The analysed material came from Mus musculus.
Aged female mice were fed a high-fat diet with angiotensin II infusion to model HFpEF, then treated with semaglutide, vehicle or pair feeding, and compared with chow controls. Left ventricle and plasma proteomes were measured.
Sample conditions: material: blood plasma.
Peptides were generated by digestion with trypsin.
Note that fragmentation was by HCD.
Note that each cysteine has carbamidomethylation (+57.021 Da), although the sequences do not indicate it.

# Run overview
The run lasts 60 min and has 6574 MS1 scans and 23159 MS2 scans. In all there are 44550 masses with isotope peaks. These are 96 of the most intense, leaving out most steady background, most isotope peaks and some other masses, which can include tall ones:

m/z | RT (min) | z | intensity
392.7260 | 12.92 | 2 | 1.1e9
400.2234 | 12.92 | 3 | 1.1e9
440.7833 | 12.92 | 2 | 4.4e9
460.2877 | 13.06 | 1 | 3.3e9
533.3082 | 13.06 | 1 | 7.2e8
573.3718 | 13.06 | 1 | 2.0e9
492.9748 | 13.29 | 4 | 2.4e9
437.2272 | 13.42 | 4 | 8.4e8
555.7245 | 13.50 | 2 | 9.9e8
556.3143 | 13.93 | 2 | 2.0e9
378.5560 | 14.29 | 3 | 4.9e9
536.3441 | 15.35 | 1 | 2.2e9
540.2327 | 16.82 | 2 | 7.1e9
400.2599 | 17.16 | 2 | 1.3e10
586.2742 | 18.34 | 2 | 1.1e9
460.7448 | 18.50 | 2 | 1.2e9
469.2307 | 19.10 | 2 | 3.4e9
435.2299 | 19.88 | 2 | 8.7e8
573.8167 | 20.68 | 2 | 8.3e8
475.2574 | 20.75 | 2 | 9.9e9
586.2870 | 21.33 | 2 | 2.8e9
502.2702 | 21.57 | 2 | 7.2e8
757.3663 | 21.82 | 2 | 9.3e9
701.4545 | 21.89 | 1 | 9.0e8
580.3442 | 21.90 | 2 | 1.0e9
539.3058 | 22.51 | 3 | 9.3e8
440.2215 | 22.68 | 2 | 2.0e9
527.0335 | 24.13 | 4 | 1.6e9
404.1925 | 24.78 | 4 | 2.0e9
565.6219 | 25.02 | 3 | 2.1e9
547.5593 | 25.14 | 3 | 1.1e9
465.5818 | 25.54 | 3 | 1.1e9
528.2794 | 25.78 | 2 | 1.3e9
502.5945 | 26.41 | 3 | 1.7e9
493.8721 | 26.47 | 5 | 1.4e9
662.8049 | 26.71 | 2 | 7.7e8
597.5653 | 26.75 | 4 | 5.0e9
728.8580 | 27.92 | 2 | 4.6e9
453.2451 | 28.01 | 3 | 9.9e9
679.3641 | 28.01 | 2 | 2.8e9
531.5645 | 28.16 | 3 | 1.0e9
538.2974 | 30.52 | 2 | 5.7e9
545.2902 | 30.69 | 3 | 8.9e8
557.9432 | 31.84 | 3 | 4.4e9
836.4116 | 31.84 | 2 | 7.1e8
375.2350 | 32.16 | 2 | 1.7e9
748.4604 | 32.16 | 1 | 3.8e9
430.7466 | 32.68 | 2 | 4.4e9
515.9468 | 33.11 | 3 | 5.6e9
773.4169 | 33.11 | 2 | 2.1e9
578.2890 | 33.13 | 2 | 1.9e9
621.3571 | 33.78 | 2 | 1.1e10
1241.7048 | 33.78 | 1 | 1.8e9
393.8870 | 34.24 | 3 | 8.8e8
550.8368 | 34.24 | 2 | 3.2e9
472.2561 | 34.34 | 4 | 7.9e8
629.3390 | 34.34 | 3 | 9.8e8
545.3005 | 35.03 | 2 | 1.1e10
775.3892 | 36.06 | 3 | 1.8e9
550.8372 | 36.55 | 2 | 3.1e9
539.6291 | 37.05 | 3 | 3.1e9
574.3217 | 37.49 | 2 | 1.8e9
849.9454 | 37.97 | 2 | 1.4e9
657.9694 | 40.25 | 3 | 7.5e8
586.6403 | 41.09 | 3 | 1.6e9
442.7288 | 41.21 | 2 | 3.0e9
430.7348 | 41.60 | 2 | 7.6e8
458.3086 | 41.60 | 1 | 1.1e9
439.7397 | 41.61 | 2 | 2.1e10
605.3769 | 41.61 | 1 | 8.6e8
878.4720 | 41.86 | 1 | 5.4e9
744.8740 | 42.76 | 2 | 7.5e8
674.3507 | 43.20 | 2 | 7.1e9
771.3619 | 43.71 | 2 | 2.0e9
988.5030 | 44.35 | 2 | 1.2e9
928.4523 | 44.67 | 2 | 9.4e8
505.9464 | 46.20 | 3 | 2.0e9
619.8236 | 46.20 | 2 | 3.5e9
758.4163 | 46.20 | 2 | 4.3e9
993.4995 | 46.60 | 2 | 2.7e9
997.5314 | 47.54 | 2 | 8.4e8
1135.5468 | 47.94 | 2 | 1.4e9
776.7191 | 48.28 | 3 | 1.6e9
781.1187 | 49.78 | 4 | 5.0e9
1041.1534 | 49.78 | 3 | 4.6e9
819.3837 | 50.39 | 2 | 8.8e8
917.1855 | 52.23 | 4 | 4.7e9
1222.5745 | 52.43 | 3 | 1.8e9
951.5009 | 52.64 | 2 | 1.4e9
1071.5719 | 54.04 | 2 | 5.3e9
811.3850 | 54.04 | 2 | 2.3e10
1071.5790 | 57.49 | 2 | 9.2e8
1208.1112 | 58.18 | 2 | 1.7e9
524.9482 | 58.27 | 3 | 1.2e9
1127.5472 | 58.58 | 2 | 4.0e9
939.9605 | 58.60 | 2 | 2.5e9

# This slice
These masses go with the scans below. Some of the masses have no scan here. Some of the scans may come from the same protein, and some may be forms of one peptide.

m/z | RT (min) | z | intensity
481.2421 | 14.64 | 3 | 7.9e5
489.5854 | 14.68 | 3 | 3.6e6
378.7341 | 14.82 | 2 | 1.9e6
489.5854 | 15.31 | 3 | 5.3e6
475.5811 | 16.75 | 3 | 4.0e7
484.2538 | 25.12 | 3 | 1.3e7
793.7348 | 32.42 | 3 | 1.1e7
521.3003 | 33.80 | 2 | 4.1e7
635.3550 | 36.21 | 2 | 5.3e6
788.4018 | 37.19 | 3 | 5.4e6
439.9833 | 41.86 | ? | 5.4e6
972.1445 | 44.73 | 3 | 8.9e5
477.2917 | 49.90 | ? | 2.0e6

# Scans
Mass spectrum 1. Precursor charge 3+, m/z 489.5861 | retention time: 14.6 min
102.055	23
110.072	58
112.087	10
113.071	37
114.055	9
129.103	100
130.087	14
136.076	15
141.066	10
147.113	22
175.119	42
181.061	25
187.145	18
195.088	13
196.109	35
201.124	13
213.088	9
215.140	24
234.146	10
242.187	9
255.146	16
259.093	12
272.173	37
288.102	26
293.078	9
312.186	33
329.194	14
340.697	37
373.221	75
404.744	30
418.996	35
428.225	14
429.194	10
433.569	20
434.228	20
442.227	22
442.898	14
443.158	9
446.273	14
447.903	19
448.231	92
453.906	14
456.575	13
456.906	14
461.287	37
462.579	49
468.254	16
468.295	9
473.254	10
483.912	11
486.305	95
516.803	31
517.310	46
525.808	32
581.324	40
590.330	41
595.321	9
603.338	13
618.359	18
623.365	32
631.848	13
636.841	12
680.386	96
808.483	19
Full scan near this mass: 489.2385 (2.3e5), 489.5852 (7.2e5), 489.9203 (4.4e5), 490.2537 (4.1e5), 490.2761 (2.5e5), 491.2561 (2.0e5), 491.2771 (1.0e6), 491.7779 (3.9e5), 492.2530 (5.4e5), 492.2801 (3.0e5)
Sequence: [Delta:H(2)C(2)]-NM[Oxidation]EELKGHLTPR (highly likely)
Source protein: Apolipoprotein A-IV (Apoa4, P06728)
Ions assigned:
| m/z | ion |
|---|---|
| 680.39 | y6 |
| 486.31 | y4 |
| 373.22 | y3 |
| 110.07 | H immonium |
| 175.12 | y1 |
| 590.33 | y10(2+) |
| 581.32 | y10-18(2+) |
| 461.29 | y8(2+) |
| 113.07 | a1 |
| 340.70 | y6(2+) |
| 272.17 | y2 |
| 312.19 | y5(2+) |
| 525.81 | y9(2+) |
| 623.37 | y5 |
| 516.80 | y9-18(2+) |
| 404.74 | y7(2+) |
| 288.10 | b2 |
| 215.14 | int(LT) |
| 102.06 | E immonium |
| 808.48 | y7 |
| 187.15 | int(LT-28) |
| 255.15 | y2-17 |
| 468.25 | prec-64(3+) |
| 442.90 | y11(3+) |
| 195.09 | int(GH) |
| 259.09 | int(EE) |
| 483.91 | prec-17(3+) |
| 141.07 | b1 |
| 112.09 | R-17 immonium |
| 242.19 | int(LK) |
| 468.30 | y4-18 |

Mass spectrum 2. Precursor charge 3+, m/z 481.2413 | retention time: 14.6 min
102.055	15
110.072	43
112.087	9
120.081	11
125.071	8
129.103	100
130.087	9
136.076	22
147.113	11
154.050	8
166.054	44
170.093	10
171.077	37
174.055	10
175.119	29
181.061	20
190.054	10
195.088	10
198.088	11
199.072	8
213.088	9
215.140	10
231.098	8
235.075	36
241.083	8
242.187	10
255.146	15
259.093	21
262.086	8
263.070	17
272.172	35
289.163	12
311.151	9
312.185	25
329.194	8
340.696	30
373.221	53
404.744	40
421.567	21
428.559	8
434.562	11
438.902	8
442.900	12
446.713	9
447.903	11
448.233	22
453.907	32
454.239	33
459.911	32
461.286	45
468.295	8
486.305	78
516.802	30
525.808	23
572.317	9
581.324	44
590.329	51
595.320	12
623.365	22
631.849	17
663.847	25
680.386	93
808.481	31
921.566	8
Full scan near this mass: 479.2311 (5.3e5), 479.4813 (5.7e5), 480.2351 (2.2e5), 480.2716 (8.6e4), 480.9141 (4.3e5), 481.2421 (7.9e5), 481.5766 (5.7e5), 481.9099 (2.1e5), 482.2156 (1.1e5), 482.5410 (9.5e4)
Against scan 1, the neutral mass is about 25.03 Da lighter. Recurring here: that scan's y6, y6(2+), y7, y7(2+), y8(2+), y9(2+), y10(2+) and y11(3+). Moved by the same mass: that scan's b2 to 263.07.
Sequence: N[Deamidated]M[Oxidation]EELKGHLTPR (almost certain)
Source protein: Apolipoprotein A-IV (Apoa4, P06728)
Ions assigned:
| m/z | ion |
|---|---|
| 680.39 | y6 |
| 486.31 | y4 |
| 373.22 | y3 |
| 590.33 | y10(2+) |
| 461.29 | y8(2+) |
| 581.32 | y10-18(2+) |
| 110.07 | H immonium |
| 404.74 | y7(2+) |
| 235.08 | a2 |
| 272.17 | y2 |
| 459.91 | prec-64(3+) |
| 808.48 | y7 |
| 340.70 | y6(2+) |
| 516.80 | y9-18(2+) |
| 175.12 | y1 |
| 312.19 | y5(2+) |
| 663.85 | y11(2+) |
| 525.81 | y9(2+) |
| 623.37 | y5 |
| 259.09 | int(EE) |
| 631.85 | y11-64(2+) |
| 263.07 | b2 |
| 255.15 | y2-17 |
| 102.06 | E immonium |
| 442.90 | y11(3+) |
| 195.09 | int(GH) |
| 215.14 | int(LT) |
| 242.19 | int(LK) |
| 112.09 | R-17 immonium |
| 921.57 | y8 |
| 199.07 | b2-64 |
| 468.30 | y4-18 |
| 231.10 | int(EE-28) |
| 241.08 | int(EE-18) |

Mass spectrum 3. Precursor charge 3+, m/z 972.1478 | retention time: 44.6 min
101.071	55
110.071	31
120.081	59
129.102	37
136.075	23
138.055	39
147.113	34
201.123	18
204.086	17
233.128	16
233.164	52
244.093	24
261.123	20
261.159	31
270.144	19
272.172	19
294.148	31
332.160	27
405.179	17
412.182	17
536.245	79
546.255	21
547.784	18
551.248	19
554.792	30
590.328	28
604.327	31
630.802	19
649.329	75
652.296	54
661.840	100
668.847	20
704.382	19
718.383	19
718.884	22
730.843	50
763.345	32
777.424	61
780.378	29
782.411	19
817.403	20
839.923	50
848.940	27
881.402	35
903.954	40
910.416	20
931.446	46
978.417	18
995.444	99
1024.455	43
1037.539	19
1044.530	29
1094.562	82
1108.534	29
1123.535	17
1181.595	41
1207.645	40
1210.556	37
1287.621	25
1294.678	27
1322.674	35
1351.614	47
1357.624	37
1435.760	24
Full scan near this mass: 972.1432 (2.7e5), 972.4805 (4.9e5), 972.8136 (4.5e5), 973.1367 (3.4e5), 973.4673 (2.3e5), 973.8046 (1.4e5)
Sequence: [Formyl]-LQEHLKPYAVDLQDQINTQTQEM[Oxidation]K (highly likely)
Source protein: Apolipoprotein A-IV (Apoa4, P06728)
Ions assigned:
| m/z | ion |
|---|---|
| 661.84 | b11(2+) |
| 995.44 | y8 |
| 536.25 | b4 |
| 649.33 | b5 |
| 777.42 | b6 |
| 101.07 | Q immonium |
| 652.30 | y5 |
| 839.92 | b14(2+) |
| 1351.61 | y11 |
| 931.45 | y8-64 |
| 903.95 | b15(2+) |
| 1207.65 | b10 |
| 129.10 | y1-18 |
| 881.40 | y7 |
| 1322.67 | b11 |
| 147.11 | y1 |
| 294.15 | y2 |
| 110.07 | H immonium |
| 604.33 | b10(2+) |
| 554.79 | b9(2+) |
| 1108.53 | y9 |
| 1044.53 | y9-64 |
| 1294.68 | a11 |
| 332.16 | int(PYA) |
| 1287.62 | y11-64 |
| 244.09 | int(QD) |
| 1435.76 | b12 |
| 136.08 | Y immonium |
| 718.88 | b12(2+) M+1 |
| 546.26 | y9-17(2+) |
| 817.40 | y7-64 |
| 261.12 | int(PY) |
| 782.41 | b13(2+) |
| 718.38 | b12(2+) |
| 551.25 | y4 |
| 1037.54 | b8 |
| 270.14 | b2 |
| 978.42 | y8-17 |
| 405.18 | y3-18 |
| 233.13 | int(PY-28) |

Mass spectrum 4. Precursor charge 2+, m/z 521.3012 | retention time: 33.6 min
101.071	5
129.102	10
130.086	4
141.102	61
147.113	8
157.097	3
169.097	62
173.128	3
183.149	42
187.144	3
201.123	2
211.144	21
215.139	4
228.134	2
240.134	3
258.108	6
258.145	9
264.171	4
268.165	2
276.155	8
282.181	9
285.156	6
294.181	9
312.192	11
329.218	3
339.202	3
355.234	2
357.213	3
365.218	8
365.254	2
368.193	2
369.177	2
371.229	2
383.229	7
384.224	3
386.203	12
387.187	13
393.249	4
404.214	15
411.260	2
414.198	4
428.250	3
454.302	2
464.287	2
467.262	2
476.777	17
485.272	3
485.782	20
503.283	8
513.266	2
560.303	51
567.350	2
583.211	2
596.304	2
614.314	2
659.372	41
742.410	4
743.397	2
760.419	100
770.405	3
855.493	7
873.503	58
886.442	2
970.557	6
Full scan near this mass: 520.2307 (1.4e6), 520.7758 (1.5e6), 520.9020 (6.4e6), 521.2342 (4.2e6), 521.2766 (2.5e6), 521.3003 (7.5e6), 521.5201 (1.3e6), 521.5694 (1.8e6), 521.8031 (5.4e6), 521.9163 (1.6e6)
Sequence: APLTVGVQEK (almost certain)
Source protein: Apolipoprotein A-IV (Apoa4, P06728)
Ions assigned:
| m/z | ion |
|---|---|
| 760.42 | y7 |
| 169.10 | b2 |
| 141.10 | a2 |
| 873.50 | y8 |
| 560.30 | y5 |
| 183.15 | int(PL-28) |
| 659.37 | y6 |
| 211.14 | int(PL) |
| 485.78 | y9(2+) |
| 476.78 | y9-18(2+) |
| 404.21 | y3 |
| 387.19 | y3-17 |
| 386.20 | y3-18 |
| 312.19 | int(PLT) |
| 129.10 | y1-18 |
| 258.15 | y2-18 |
| 294.18 | int(PLT-18) |
| 282.18 | b3 |
| 276.16 | y2 |
| 147.11 | y1 |
| 365.22 | b4-18 |
| 503.28 | y4 |
| 855.49 | y8-18 |
| 383.23 | b4 |
| 970.56 | y9 |
| 258.11 | int(QE) |
| 285.16 | int(GVQ) |
| 101.07 | Q immonium |
| 742.41 | y7-18 |
| 130.09 | y1-17 |
| 264.17 | b3-18 |
| 414.20 | int(GVQE) |
| 215.14 | int(LT) |
| 485.27 | y4-18 |
| 357.21 | int(TVGV) |
| 187.14 | int(LT-28) |
| 384.22 | int(VGVQ) |
| 428.25 | y8-18(2+) |
| 157.10 | int(VG) |
| 173.13 | int(TV-28) |
| 201.12 | int(TV) |
| 464.29 | b5-18 |
| 355.23 | a4 |
| 743.40 | y7-17 |
| 371.23 | int(LTVG) |
| 411.26 | int(PLTV) |
| 228.13 | int(VQ) |
| 567.35 | int(PLTVGV) |

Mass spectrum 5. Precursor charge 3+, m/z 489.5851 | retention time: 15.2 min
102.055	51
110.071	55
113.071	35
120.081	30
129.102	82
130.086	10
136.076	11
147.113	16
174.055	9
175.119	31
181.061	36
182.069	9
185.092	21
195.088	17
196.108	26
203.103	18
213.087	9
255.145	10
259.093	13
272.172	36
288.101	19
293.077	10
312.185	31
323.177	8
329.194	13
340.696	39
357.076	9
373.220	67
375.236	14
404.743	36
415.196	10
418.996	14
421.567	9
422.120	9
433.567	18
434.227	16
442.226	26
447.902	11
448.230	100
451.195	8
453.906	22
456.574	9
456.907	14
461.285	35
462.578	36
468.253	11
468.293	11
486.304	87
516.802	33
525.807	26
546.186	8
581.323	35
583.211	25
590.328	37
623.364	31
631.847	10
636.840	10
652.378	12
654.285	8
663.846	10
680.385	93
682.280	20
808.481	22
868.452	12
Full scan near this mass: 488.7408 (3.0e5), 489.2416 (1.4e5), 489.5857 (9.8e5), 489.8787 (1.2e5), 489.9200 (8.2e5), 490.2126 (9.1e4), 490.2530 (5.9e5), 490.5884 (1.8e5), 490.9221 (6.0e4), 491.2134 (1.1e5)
The same precursor as scan 1. The peaks in common include that scan's y5(2+), y6, y6(2+), y7, y7(2+), y8(2+), y9(2+) and y10(2+).
Sequence: [Delta:H(2)C(2)]-NM[Oxidation]EELKGHLTPR (highly likely)
Source protein: Apolipoprotein A-IV (Apoa4, P06728)
Ions assigned:
| m/z | ion |
|---|---|
| 680.39 | y6 |
| 486.30 | y4 |
| 373.22 | y3 |
| 110.07 | H immonium |
| 102.06 | E immonium |
| 340.70 | y6(2+) |
| 590.33 | y10(2+) |
| 272.17 | y2 |
| 404.74 | y7(2+) |
| 461.29 | y8(2+) |
| 113.07 | a1 |
| 581.32 | y10-18(2+) |
| 516.80 | y9-18(2+) |
| 623.36 | y5 |
| 175.12 | y1 |
| 312.19 | y5(2+) |
| 525.81 | y9(2+) |
| 808.48 | y7 |
| 288.10 | b2 |
| 195.09 | int(GH) |
| 259.09 | int(EE) |
| 468.25 | prec-64(3+) |
| 468.29 | y4-18 |
| 663.85 | y11(2+) |
| 255.15 | y2-17 |
| 631.85 | y11-64(2+) |
| 546.19 | b4 |

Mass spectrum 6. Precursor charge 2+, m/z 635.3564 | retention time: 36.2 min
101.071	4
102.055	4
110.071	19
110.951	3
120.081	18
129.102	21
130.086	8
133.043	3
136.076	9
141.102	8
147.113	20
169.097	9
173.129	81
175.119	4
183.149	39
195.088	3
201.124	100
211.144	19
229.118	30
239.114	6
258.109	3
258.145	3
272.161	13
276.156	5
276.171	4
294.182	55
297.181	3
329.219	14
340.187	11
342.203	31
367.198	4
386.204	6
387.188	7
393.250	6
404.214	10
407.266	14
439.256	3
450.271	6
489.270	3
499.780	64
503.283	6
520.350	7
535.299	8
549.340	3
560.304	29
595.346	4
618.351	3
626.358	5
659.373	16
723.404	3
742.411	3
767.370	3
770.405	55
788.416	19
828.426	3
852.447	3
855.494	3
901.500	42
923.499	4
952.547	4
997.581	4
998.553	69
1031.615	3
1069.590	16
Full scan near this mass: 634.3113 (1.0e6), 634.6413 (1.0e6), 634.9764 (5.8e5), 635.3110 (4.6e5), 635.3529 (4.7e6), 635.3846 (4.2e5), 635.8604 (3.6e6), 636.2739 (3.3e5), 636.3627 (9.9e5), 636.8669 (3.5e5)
Relative to scan 4, this peptide measures about 228.11 Da heavier. Recurring here: scan 4's y1, y2, y3, y4, y5 and y6.
Sequence: SLAPLT[Formyl]VGVQEK (highly likely)
Source protein: Apolipoprotein A-IV (Apoa4, P06728)
Ions assigned:
| m/z | ion |
|---|---|
| 201.12 | b2 |
| 173.13 | a2 |
| 998.55 | y9 |
| 499.78 | y9(2+) |
| 770.41 | y7-18 |
| 901.50 | y8 |
| 183.15 | int(PL-28) |
| 342.20 | int(LT[Formyl]V) |
| 229.12 | int(T[Formyl]V) |
| 560.30 | y5 |
| 129.10 | y1-18 |
| 147.11 | y1 |
| 211.14 | int(PL) |
| 788.42 | y7 |
| 1069.59 | y10 |
| 659.37 | y6 |
| 272.16 | b3 |
| 340.19 | int(PLT[Formyl]) |
| 404.21 | y3 |
| 169.10 | int(AP) |
| 535.30 | y10(2+) |
| 141.10 | int(AP-28) |
| 130.09 | y1-17 |
| 387.19 | y3-17 |
| 386.20 | y3-18 |
| 503.28 | y4 |
| 626.36 | prec-18(2+) |
| 276.16 | y2 |
| 102.06 | E immonium |
| 595.35 | int(PLT[Formyl]VGV) |
| 101.07 | Q immonium |
| 258.11 | int(QE) |
| 258.15 | y2-18 |
| 439.26 | int(PLT[Formyl]V) |

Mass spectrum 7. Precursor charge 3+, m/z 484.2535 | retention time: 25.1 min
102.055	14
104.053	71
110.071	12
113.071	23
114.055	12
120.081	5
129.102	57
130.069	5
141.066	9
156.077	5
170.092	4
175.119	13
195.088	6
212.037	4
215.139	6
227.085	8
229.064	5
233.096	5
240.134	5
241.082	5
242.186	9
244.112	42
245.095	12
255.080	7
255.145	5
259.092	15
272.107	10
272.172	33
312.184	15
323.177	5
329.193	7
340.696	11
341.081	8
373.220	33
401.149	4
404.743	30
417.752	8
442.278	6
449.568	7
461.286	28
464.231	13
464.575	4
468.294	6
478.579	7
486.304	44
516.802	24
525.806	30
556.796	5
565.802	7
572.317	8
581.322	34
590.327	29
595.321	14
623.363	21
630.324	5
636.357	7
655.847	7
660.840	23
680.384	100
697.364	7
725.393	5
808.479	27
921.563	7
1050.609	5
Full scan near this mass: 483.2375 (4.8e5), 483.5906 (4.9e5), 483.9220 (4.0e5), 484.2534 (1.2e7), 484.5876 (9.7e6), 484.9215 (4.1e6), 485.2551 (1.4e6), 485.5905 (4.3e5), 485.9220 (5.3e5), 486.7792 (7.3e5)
Relative to scan 5, this peptide measures about 15.99 Da lighter. Recurring here: scan 5's y5(2+), y6, y6(2+), y7, y7(2+), y8(2+), y9(2+) and y10(2+). Moved by the same mass, divided by the ion's charge: scan 5's b2 to 272.11, y11(2+) to 655.85.
Sequence: [Delta:H(2)C(2)]-NMEELKGHLTPR (highly likely)
Source protein: Apolipoprotein A-IV (Apoa4, P06728)
Ions assigned:
| m/z | ion |
|---|---|
| 680.38 | y6 |
| 104.05 | M immonium |
| 486.30 | y4 |
| 244.11 | a2 |
| 581.32 | y10-18(2+) |
| 272.17 | y2 |
| 373.22 | y3 |
| 525.81 | y9(2+) |
| 404.74 | y7(2+) |
| 590.33 | y10(2+) |
| 461.29 | y8(2+) |
| 808.48 | y7 |
| 516.80 | y9-18(2+) |
| 113.07 | a1 |
| 623.36 | y5 |
| 259.09 | int(EE) |
| 312.18 | y5(2+) |
| 102.06 | E immonium |
| 175.12 | y1 |
| 110.07 | H immonium |
| 340.70 | y6(2+) |
| 272.11 | b2 |
| 242.19 | int(LK) |
| 141.07 | b1 |
| 655.85 | y11(2+) |
| 478.58 | prec-17(3+) |
| 255.08 | b2-17 |
| 921.56 | y8 |
| 195.09 | int(GH) |
| 215.14 | int(LT) |
| 468.29 | y4-18 |
| 1050.61 | y9 |
| 255.15 | y2-17 |
| 241.08 | int(EE-18) |
| 401.15 | b3 |

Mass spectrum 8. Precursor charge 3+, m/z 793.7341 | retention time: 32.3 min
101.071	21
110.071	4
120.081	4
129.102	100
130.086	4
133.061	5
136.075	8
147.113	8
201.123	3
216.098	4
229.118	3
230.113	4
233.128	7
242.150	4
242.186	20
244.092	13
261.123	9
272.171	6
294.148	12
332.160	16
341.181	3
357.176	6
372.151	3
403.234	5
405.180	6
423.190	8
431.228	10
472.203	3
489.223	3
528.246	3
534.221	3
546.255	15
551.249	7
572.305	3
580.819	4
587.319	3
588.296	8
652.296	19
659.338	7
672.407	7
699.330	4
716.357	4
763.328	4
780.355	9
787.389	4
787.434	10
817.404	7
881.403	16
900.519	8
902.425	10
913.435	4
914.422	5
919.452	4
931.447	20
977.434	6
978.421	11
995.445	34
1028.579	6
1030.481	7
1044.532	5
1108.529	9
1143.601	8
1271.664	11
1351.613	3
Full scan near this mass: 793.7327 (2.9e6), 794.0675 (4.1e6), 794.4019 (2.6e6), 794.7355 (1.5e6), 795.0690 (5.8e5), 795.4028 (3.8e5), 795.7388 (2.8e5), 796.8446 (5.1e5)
Against scan 3, this peptide measures about 535.24 Da lighter. Shared peaks include scan 3's y1, y2, y4, y5, y7, y8, y9 and y11. Shifted by that mass, divided by the ion's charge: that scan's b6 to 242.19 (b2 here), b10 to 672.41 (b6 here), b11 to 787.43 (b7 here), b12 to 900.52 (b8 here), b14(2+) to 572.31 (b10(2+) here).
Sequence: LKPYAVDLQDQINTQTQEM[Oxidation]K (almost certain)
Source protein: Apolipoprotein A-IV (Apoa4, P06728)
Ions assigned:
| m/z | ion |
|---|---|
| 129.10 | y1-18 |
| 995.45 | y8 |
| 101.07 | Q immonium |
| 931.45 | y8-64 |
| 242.19 | b2 |
| 652.30 | y5 |
| 881.40 | y7 |
| 332.16 | int(PYA) |
| 546.26 | y9-17(2+) |
| 244.09 | int(QD) |
| 294.15 | y2 |
| 978.42 | y8-17 |
| 1271.66 | b11 |
| 431.23 | int(PYAV) |
| 787.43 | b7 |
| 1108.53 | y9 |
| 261.12 | int(PY) |
| 780.36 | y6 |
| 1143.60 | b10 |
| 147.11 | y1 |
| 900.52 | b8 |
| 588.30 | y5-64 |
| 136.08 | Y immonium |
| 423.19 | y3 |
| 551.25 | y4 |
| 672.41 | b6 |
| 817.40 | y7-64 |
| 233.13 | int(PY-28) |
| 659.34 | int(PYAVDL) |
| 405.18 | y3-18 |
| 1028.58 | b9 |
| 977.43 | y8-18 |
| 357.18 | int(DLQ) |
| 1044.53 | y9-64 |
| 763.33 | y6-17 |
| 242.15 | int(LQ) |
| 230.11 | int(TQ) |
| 716.36 | y6-64 |
| 130.09 | y1-17 |
| 216.10 | int(NT) |
| 572.31 | b10(2+) |
| 201.12 | int(DL-28) |
| 372.15 | int(QDQ) |
| 1351.61 | y11 |
| 489.22 | y8-18(2+) |
| 472.20 | int(DLQD) |
| 229.12 | int(DL) |
| 534.22 | y4-17 |

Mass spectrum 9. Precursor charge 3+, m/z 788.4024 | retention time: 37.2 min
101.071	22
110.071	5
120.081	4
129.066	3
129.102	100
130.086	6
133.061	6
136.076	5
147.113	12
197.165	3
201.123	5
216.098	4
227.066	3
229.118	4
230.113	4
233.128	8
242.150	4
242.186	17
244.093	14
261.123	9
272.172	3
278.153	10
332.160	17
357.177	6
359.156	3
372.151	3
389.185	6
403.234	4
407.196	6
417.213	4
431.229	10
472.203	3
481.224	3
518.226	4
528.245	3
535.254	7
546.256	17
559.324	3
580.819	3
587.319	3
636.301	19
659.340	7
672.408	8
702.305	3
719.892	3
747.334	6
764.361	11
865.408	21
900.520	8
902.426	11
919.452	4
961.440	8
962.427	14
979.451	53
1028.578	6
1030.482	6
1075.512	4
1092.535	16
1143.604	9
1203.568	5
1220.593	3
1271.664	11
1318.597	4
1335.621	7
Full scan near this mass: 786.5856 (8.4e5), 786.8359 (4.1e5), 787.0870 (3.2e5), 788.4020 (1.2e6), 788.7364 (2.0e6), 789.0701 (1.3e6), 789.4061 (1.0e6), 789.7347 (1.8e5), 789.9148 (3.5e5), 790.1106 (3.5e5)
Compared with scan 8, the neutral mass is about 16.00 Da lighter. Recurring here: that scan's b2, b6, b8, b9, b10, b11 and y1. Moved by the same mass: that scan's y2 to 278.15, y3 to 407.20, y4 to 535.25, y5 to 636.30, y6 to 764.36.
Sequence: LKPYAVDLQDQINTQTQEMK (almost certain)
Source protein: Apolipoprotein A-IV (Apoa4, P06728)
Ions assigned:
| m/z | ion |
|---|---|
| 129.10 | y1-18 |
| 979.45 | y8 |
| 101.07 | Q immonium |
| 865.41 | y7 |
| 636.30 | y5 |
| 546.26 | int(PYAVD) |
| 242.19 | b2 |
| 332.16 | int(PYA) |
| 1092.54 | y9 |
| 244.09 | int(QD) |
| 962.43 | y8-17 |
| 147.11 | y1 |
| 764.36 | y6 |
| 1271.66 | b11 |
| 431.23 | int(PYAV) |
| 278.15 | y2 |
| 261.12 | y2-17 |
| 1143.60 | b10 |
| 900.52 | b8 |
| 672.41 | b6 |
| 961.44 | y8-18 |
| 1335.62 | y11 |
| 659.34 | int(PYAVDL) |
| 535.25 | y4 |
| 407.20 | y3 |
| 389.19 | y3-18 |
| 1028.58 | b9 |
| 357.18 | int(DLQ) |
| 130.09 | y1-17 |
| 747.33 | y6-17 |
| 1203.57 | y10-17 |
| 201.12 | int(DL-28) |
| 136.08 | Y immonium |
| 216.10 | int(NT) |
| 1075.51 | y9-17 |
| 230.11 | int(TQ) |
| 1318.60 | y11-17 |
| 229.12 | int(DL) |
| 242.15 | int(LQ) |
| 518.23 | y4-17 |
| 472.20 | int(DLQD) |
| 359.16 | int(TQE) |
| 372.15 | int(QDQ) |
| 1220.59 | y10 |
| 481.22 | y8-18(2+) |

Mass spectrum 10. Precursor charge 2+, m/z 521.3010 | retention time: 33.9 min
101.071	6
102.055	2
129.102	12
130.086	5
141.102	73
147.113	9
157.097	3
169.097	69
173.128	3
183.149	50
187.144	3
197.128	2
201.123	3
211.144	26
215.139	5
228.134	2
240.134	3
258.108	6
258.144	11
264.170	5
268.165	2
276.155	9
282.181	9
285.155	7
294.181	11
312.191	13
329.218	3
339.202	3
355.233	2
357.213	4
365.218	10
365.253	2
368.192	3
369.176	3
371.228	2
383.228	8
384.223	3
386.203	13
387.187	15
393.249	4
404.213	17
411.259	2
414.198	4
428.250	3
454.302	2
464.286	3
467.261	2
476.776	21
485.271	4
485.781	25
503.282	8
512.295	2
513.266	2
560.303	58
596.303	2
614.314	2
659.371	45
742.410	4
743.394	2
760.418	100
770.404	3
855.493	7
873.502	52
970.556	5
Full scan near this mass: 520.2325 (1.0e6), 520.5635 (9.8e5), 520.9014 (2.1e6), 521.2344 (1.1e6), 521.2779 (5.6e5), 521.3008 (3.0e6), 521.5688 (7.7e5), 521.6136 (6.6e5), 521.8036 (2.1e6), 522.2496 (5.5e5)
The same precursor as scan 4 and at about the same time. The peaks in common include that scan's y3, y4, y5, y6, y7, y8, y9 and y9(2+).
Sequence: APLTVGVQEK (almost certain)
Source protein: Apolipoprotein A-IV (Apoa4, P06728)
Ions assigned:
| m/z | ion |
|---|---|
| 760.42 | y7 |
| 141.10 | a2 |
| 169.10 | b2 |
| 560.30 | y5 |
| 873.50 | y8 |
| 183.15 | int(PL-28) |
| 659.37 | y6 |
| 211.14 | int(PL) |
| 485.78 | y9(2+) |
| 476.78 | y9-18(2+) |
| 404.21 | y3 |
| 387.19 | y3-17 |
| 386.20 | y3-18 |
| 312.19 | int(PLT) |
| 129.10 | y1-18 |
| 258.14 | y2-18 |
| 294.18 | int(PLT-18) |
| 365.22 | b4-18 |
| 147.11 | y1 |
| 276.16 | y2 |
| 282.18 | b3 |
| 503.28 | y4 |
| 383.23 | b4 |
| 285.16 | int(GVQ) |
| 855.49 | y8-18 |
| 258.11 | int(QE) |
| 101.07 | Q immonium |
| 130.09 | y1-17 |
| 970.56 | y9 |
| 264.17 | b3-18 |
| 215.14 | int(LT) |
| 414.20 | int(GVQE) |
| 742.41 | y7-18 |
| 357.21 | int(TVGV) |
| 485.27 | y4-18 |
| 173.13 | int(TV-28) |
| 428.25 | y8-18(2+) |
| 187.14 | int(LT-28) |
| 157.10 | int(VG) |
| 384.22 | int(VGVQ) |
| 201.12 | int(TV) |
| 464.29 | b5-18 |
| 355.23 | a4 |
| 371.23 | int(LTVG) |
| 411.26 | int(PLTV) |
| 102.06 | E immonium |
| 228.13 | int(VQ) |
| 512.30 | prec-18(2+) |
| 743.39 | y7-17 |
| 197.13 | int(LT-18) |

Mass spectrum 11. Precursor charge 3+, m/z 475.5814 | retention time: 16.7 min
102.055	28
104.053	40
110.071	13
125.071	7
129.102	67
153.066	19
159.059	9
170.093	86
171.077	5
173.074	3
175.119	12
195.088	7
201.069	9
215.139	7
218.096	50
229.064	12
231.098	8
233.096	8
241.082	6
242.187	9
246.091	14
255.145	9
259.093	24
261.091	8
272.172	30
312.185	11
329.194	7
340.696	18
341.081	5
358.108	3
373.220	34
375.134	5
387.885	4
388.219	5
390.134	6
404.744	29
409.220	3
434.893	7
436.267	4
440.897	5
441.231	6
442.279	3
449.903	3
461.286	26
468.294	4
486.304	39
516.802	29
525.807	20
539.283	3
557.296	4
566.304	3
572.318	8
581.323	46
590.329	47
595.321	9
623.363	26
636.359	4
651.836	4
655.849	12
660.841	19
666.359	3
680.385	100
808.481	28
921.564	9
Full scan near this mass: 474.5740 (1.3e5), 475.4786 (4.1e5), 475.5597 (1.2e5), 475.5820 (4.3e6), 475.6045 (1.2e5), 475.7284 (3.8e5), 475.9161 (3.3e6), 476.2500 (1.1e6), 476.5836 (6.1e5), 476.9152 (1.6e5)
Against scan 7, the neutral mass is about 26.02 Da lighter. Recurring here: that scan's y6(2+), y7, y7(2+), y8, y8(2+), y9(2+), y10(2+) and y11(2+). Shifted by that mass: scan 7's b2 to 246.09, b3 to 375.13.
Sequence: NMEELKGHLTPR (almost certain)
Source protein: Apolipoprotein A-IV (Apoa4, P06728)
Ions assigned:
| m/z | ion |
|---|---|
| 680.39 | y6 |
| 218.10 | a2 |
| 590.33 | y10(2+) |
| 581.32 | y10-18(2+) |
| 104.05 | M immonium |
| 486.30 | y4 |
| 373.22 | y3 |
| 272.17 | y2 |
| 404.74 | y7(2+) |
| 516.80 | y9-18(2+) |
| 808.48 | y7 |
| 102.06 | E immonium |
| 623.36 | y5 |
| 461.29 | y8(2+) |
| 259.09 | int(EE) |
| 525.81 | y9(2+) |
| 340.70 | y6(2+) |
| 246.09 | b2 |
| 110.07 | H immonium |
| 175.12 | y1 |
| 229.06 | b2-17 |
| 655.85 | y11(2+) |
| 312.19 | y5(2+) |
| 242.19 | int(LK) |
| 921.56 | y8 |
| 255.15 | y2-17 |
| 231.10 | int(EE-28) |
| 261.09 | int(ME) |
| 233.10 | int(ME-28) |
| 195.09 | int(GH) |
| 215.14 | int(LT) |
| 241.08 | int(EE-18) |
| 390.13 | int(MEE) |
| 375.13 | b3 |
| 468.29 | y4-18 |
| 436.27 | int(LKGH) |
| 409.22 | int(GHLT) |
| 358.11 | b3-17 |

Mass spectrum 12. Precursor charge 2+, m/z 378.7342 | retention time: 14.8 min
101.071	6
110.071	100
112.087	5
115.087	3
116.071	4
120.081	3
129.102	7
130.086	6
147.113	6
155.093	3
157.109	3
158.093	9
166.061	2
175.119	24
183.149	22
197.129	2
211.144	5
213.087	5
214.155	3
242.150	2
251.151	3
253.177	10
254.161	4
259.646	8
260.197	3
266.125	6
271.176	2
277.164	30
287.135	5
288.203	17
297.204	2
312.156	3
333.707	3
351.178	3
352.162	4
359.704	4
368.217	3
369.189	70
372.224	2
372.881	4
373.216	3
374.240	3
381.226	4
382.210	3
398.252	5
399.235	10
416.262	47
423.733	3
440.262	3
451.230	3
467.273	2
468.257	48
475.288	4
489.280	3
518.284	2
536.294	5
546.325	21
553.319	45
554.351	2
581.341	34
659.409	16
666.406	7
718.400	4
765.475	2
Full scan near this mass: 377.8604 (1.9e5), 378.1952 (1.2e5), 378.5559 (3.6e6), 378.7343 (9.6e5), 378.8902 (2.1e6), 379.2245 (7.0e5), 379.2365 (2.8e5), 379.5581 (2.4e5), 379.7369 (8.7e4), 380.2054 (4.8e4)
Sequence: PLATNLK (highly likely)
Source protein: Apolipoprotein A-IV (Apoa4, P06728)
Ions assigned:
| m/z | ion |
|---|---|
| 183.15 | a2 |
| 546.33 | y5 |
| 659.41 | y6 |
| 129.10 | y1-18 |
| 147.11 | y1 |
| 130.09 | y1-17 |
| 211.14 | b2 |
| 475.29 | y4 |
| 374.24 | y3 |
| 260.20 | y2 |

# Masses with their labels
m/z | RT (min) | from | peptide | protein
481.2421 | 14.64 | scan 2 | N[Deamidated]M[Oxidation]EELKGHLTPR | Apoa4
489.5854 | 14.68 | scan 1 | [Delta:H(2)C(2)]-NM[Oxidation]EELKGHLTPR | Apoa4
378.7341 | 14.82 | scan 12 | PLATNLK | Apoa4
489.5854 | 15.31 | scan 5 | [Delta:H(2)C(2)]-NM[Oxidation]EELKGHLTPR | Apoa4
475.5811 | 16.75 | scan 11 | NMEELKGHLTPR | Apoa4
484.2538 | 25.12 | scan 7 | [Delta:H(2)C(2)]-NMEELKGHLTPR | Apoa4
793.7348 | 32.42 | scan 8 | LKPYAVDLQDQINTQTQEM[Oxidation]K | Apoa4
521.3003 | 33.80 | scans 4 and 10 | APLTVGVQEK | Apoa4
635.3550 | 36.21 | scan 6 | SLAPLT[Formyl]VGVQEK | Apoa4
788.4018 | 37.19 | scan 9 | LKPYAVDLQDQINTQTQEMK | Apoa4
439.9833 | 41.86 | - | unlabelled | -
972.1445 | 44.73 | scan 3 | [Formyl]-LQEHLKPYAVDLQDQINTQTQEM[Oxidation]K | Apoa4
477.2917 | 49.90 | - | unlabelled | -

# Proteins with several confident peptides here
- Scans 1, 2, 3, 4, 5, 6, 7, 8, 9, 10, 11 and 12: 6 peptides of Apolipoprotein A-IV (Apoa4, P06728). These scans cover residues 131-154, 181-187, 193-204 and 222-233 of its 395 residues.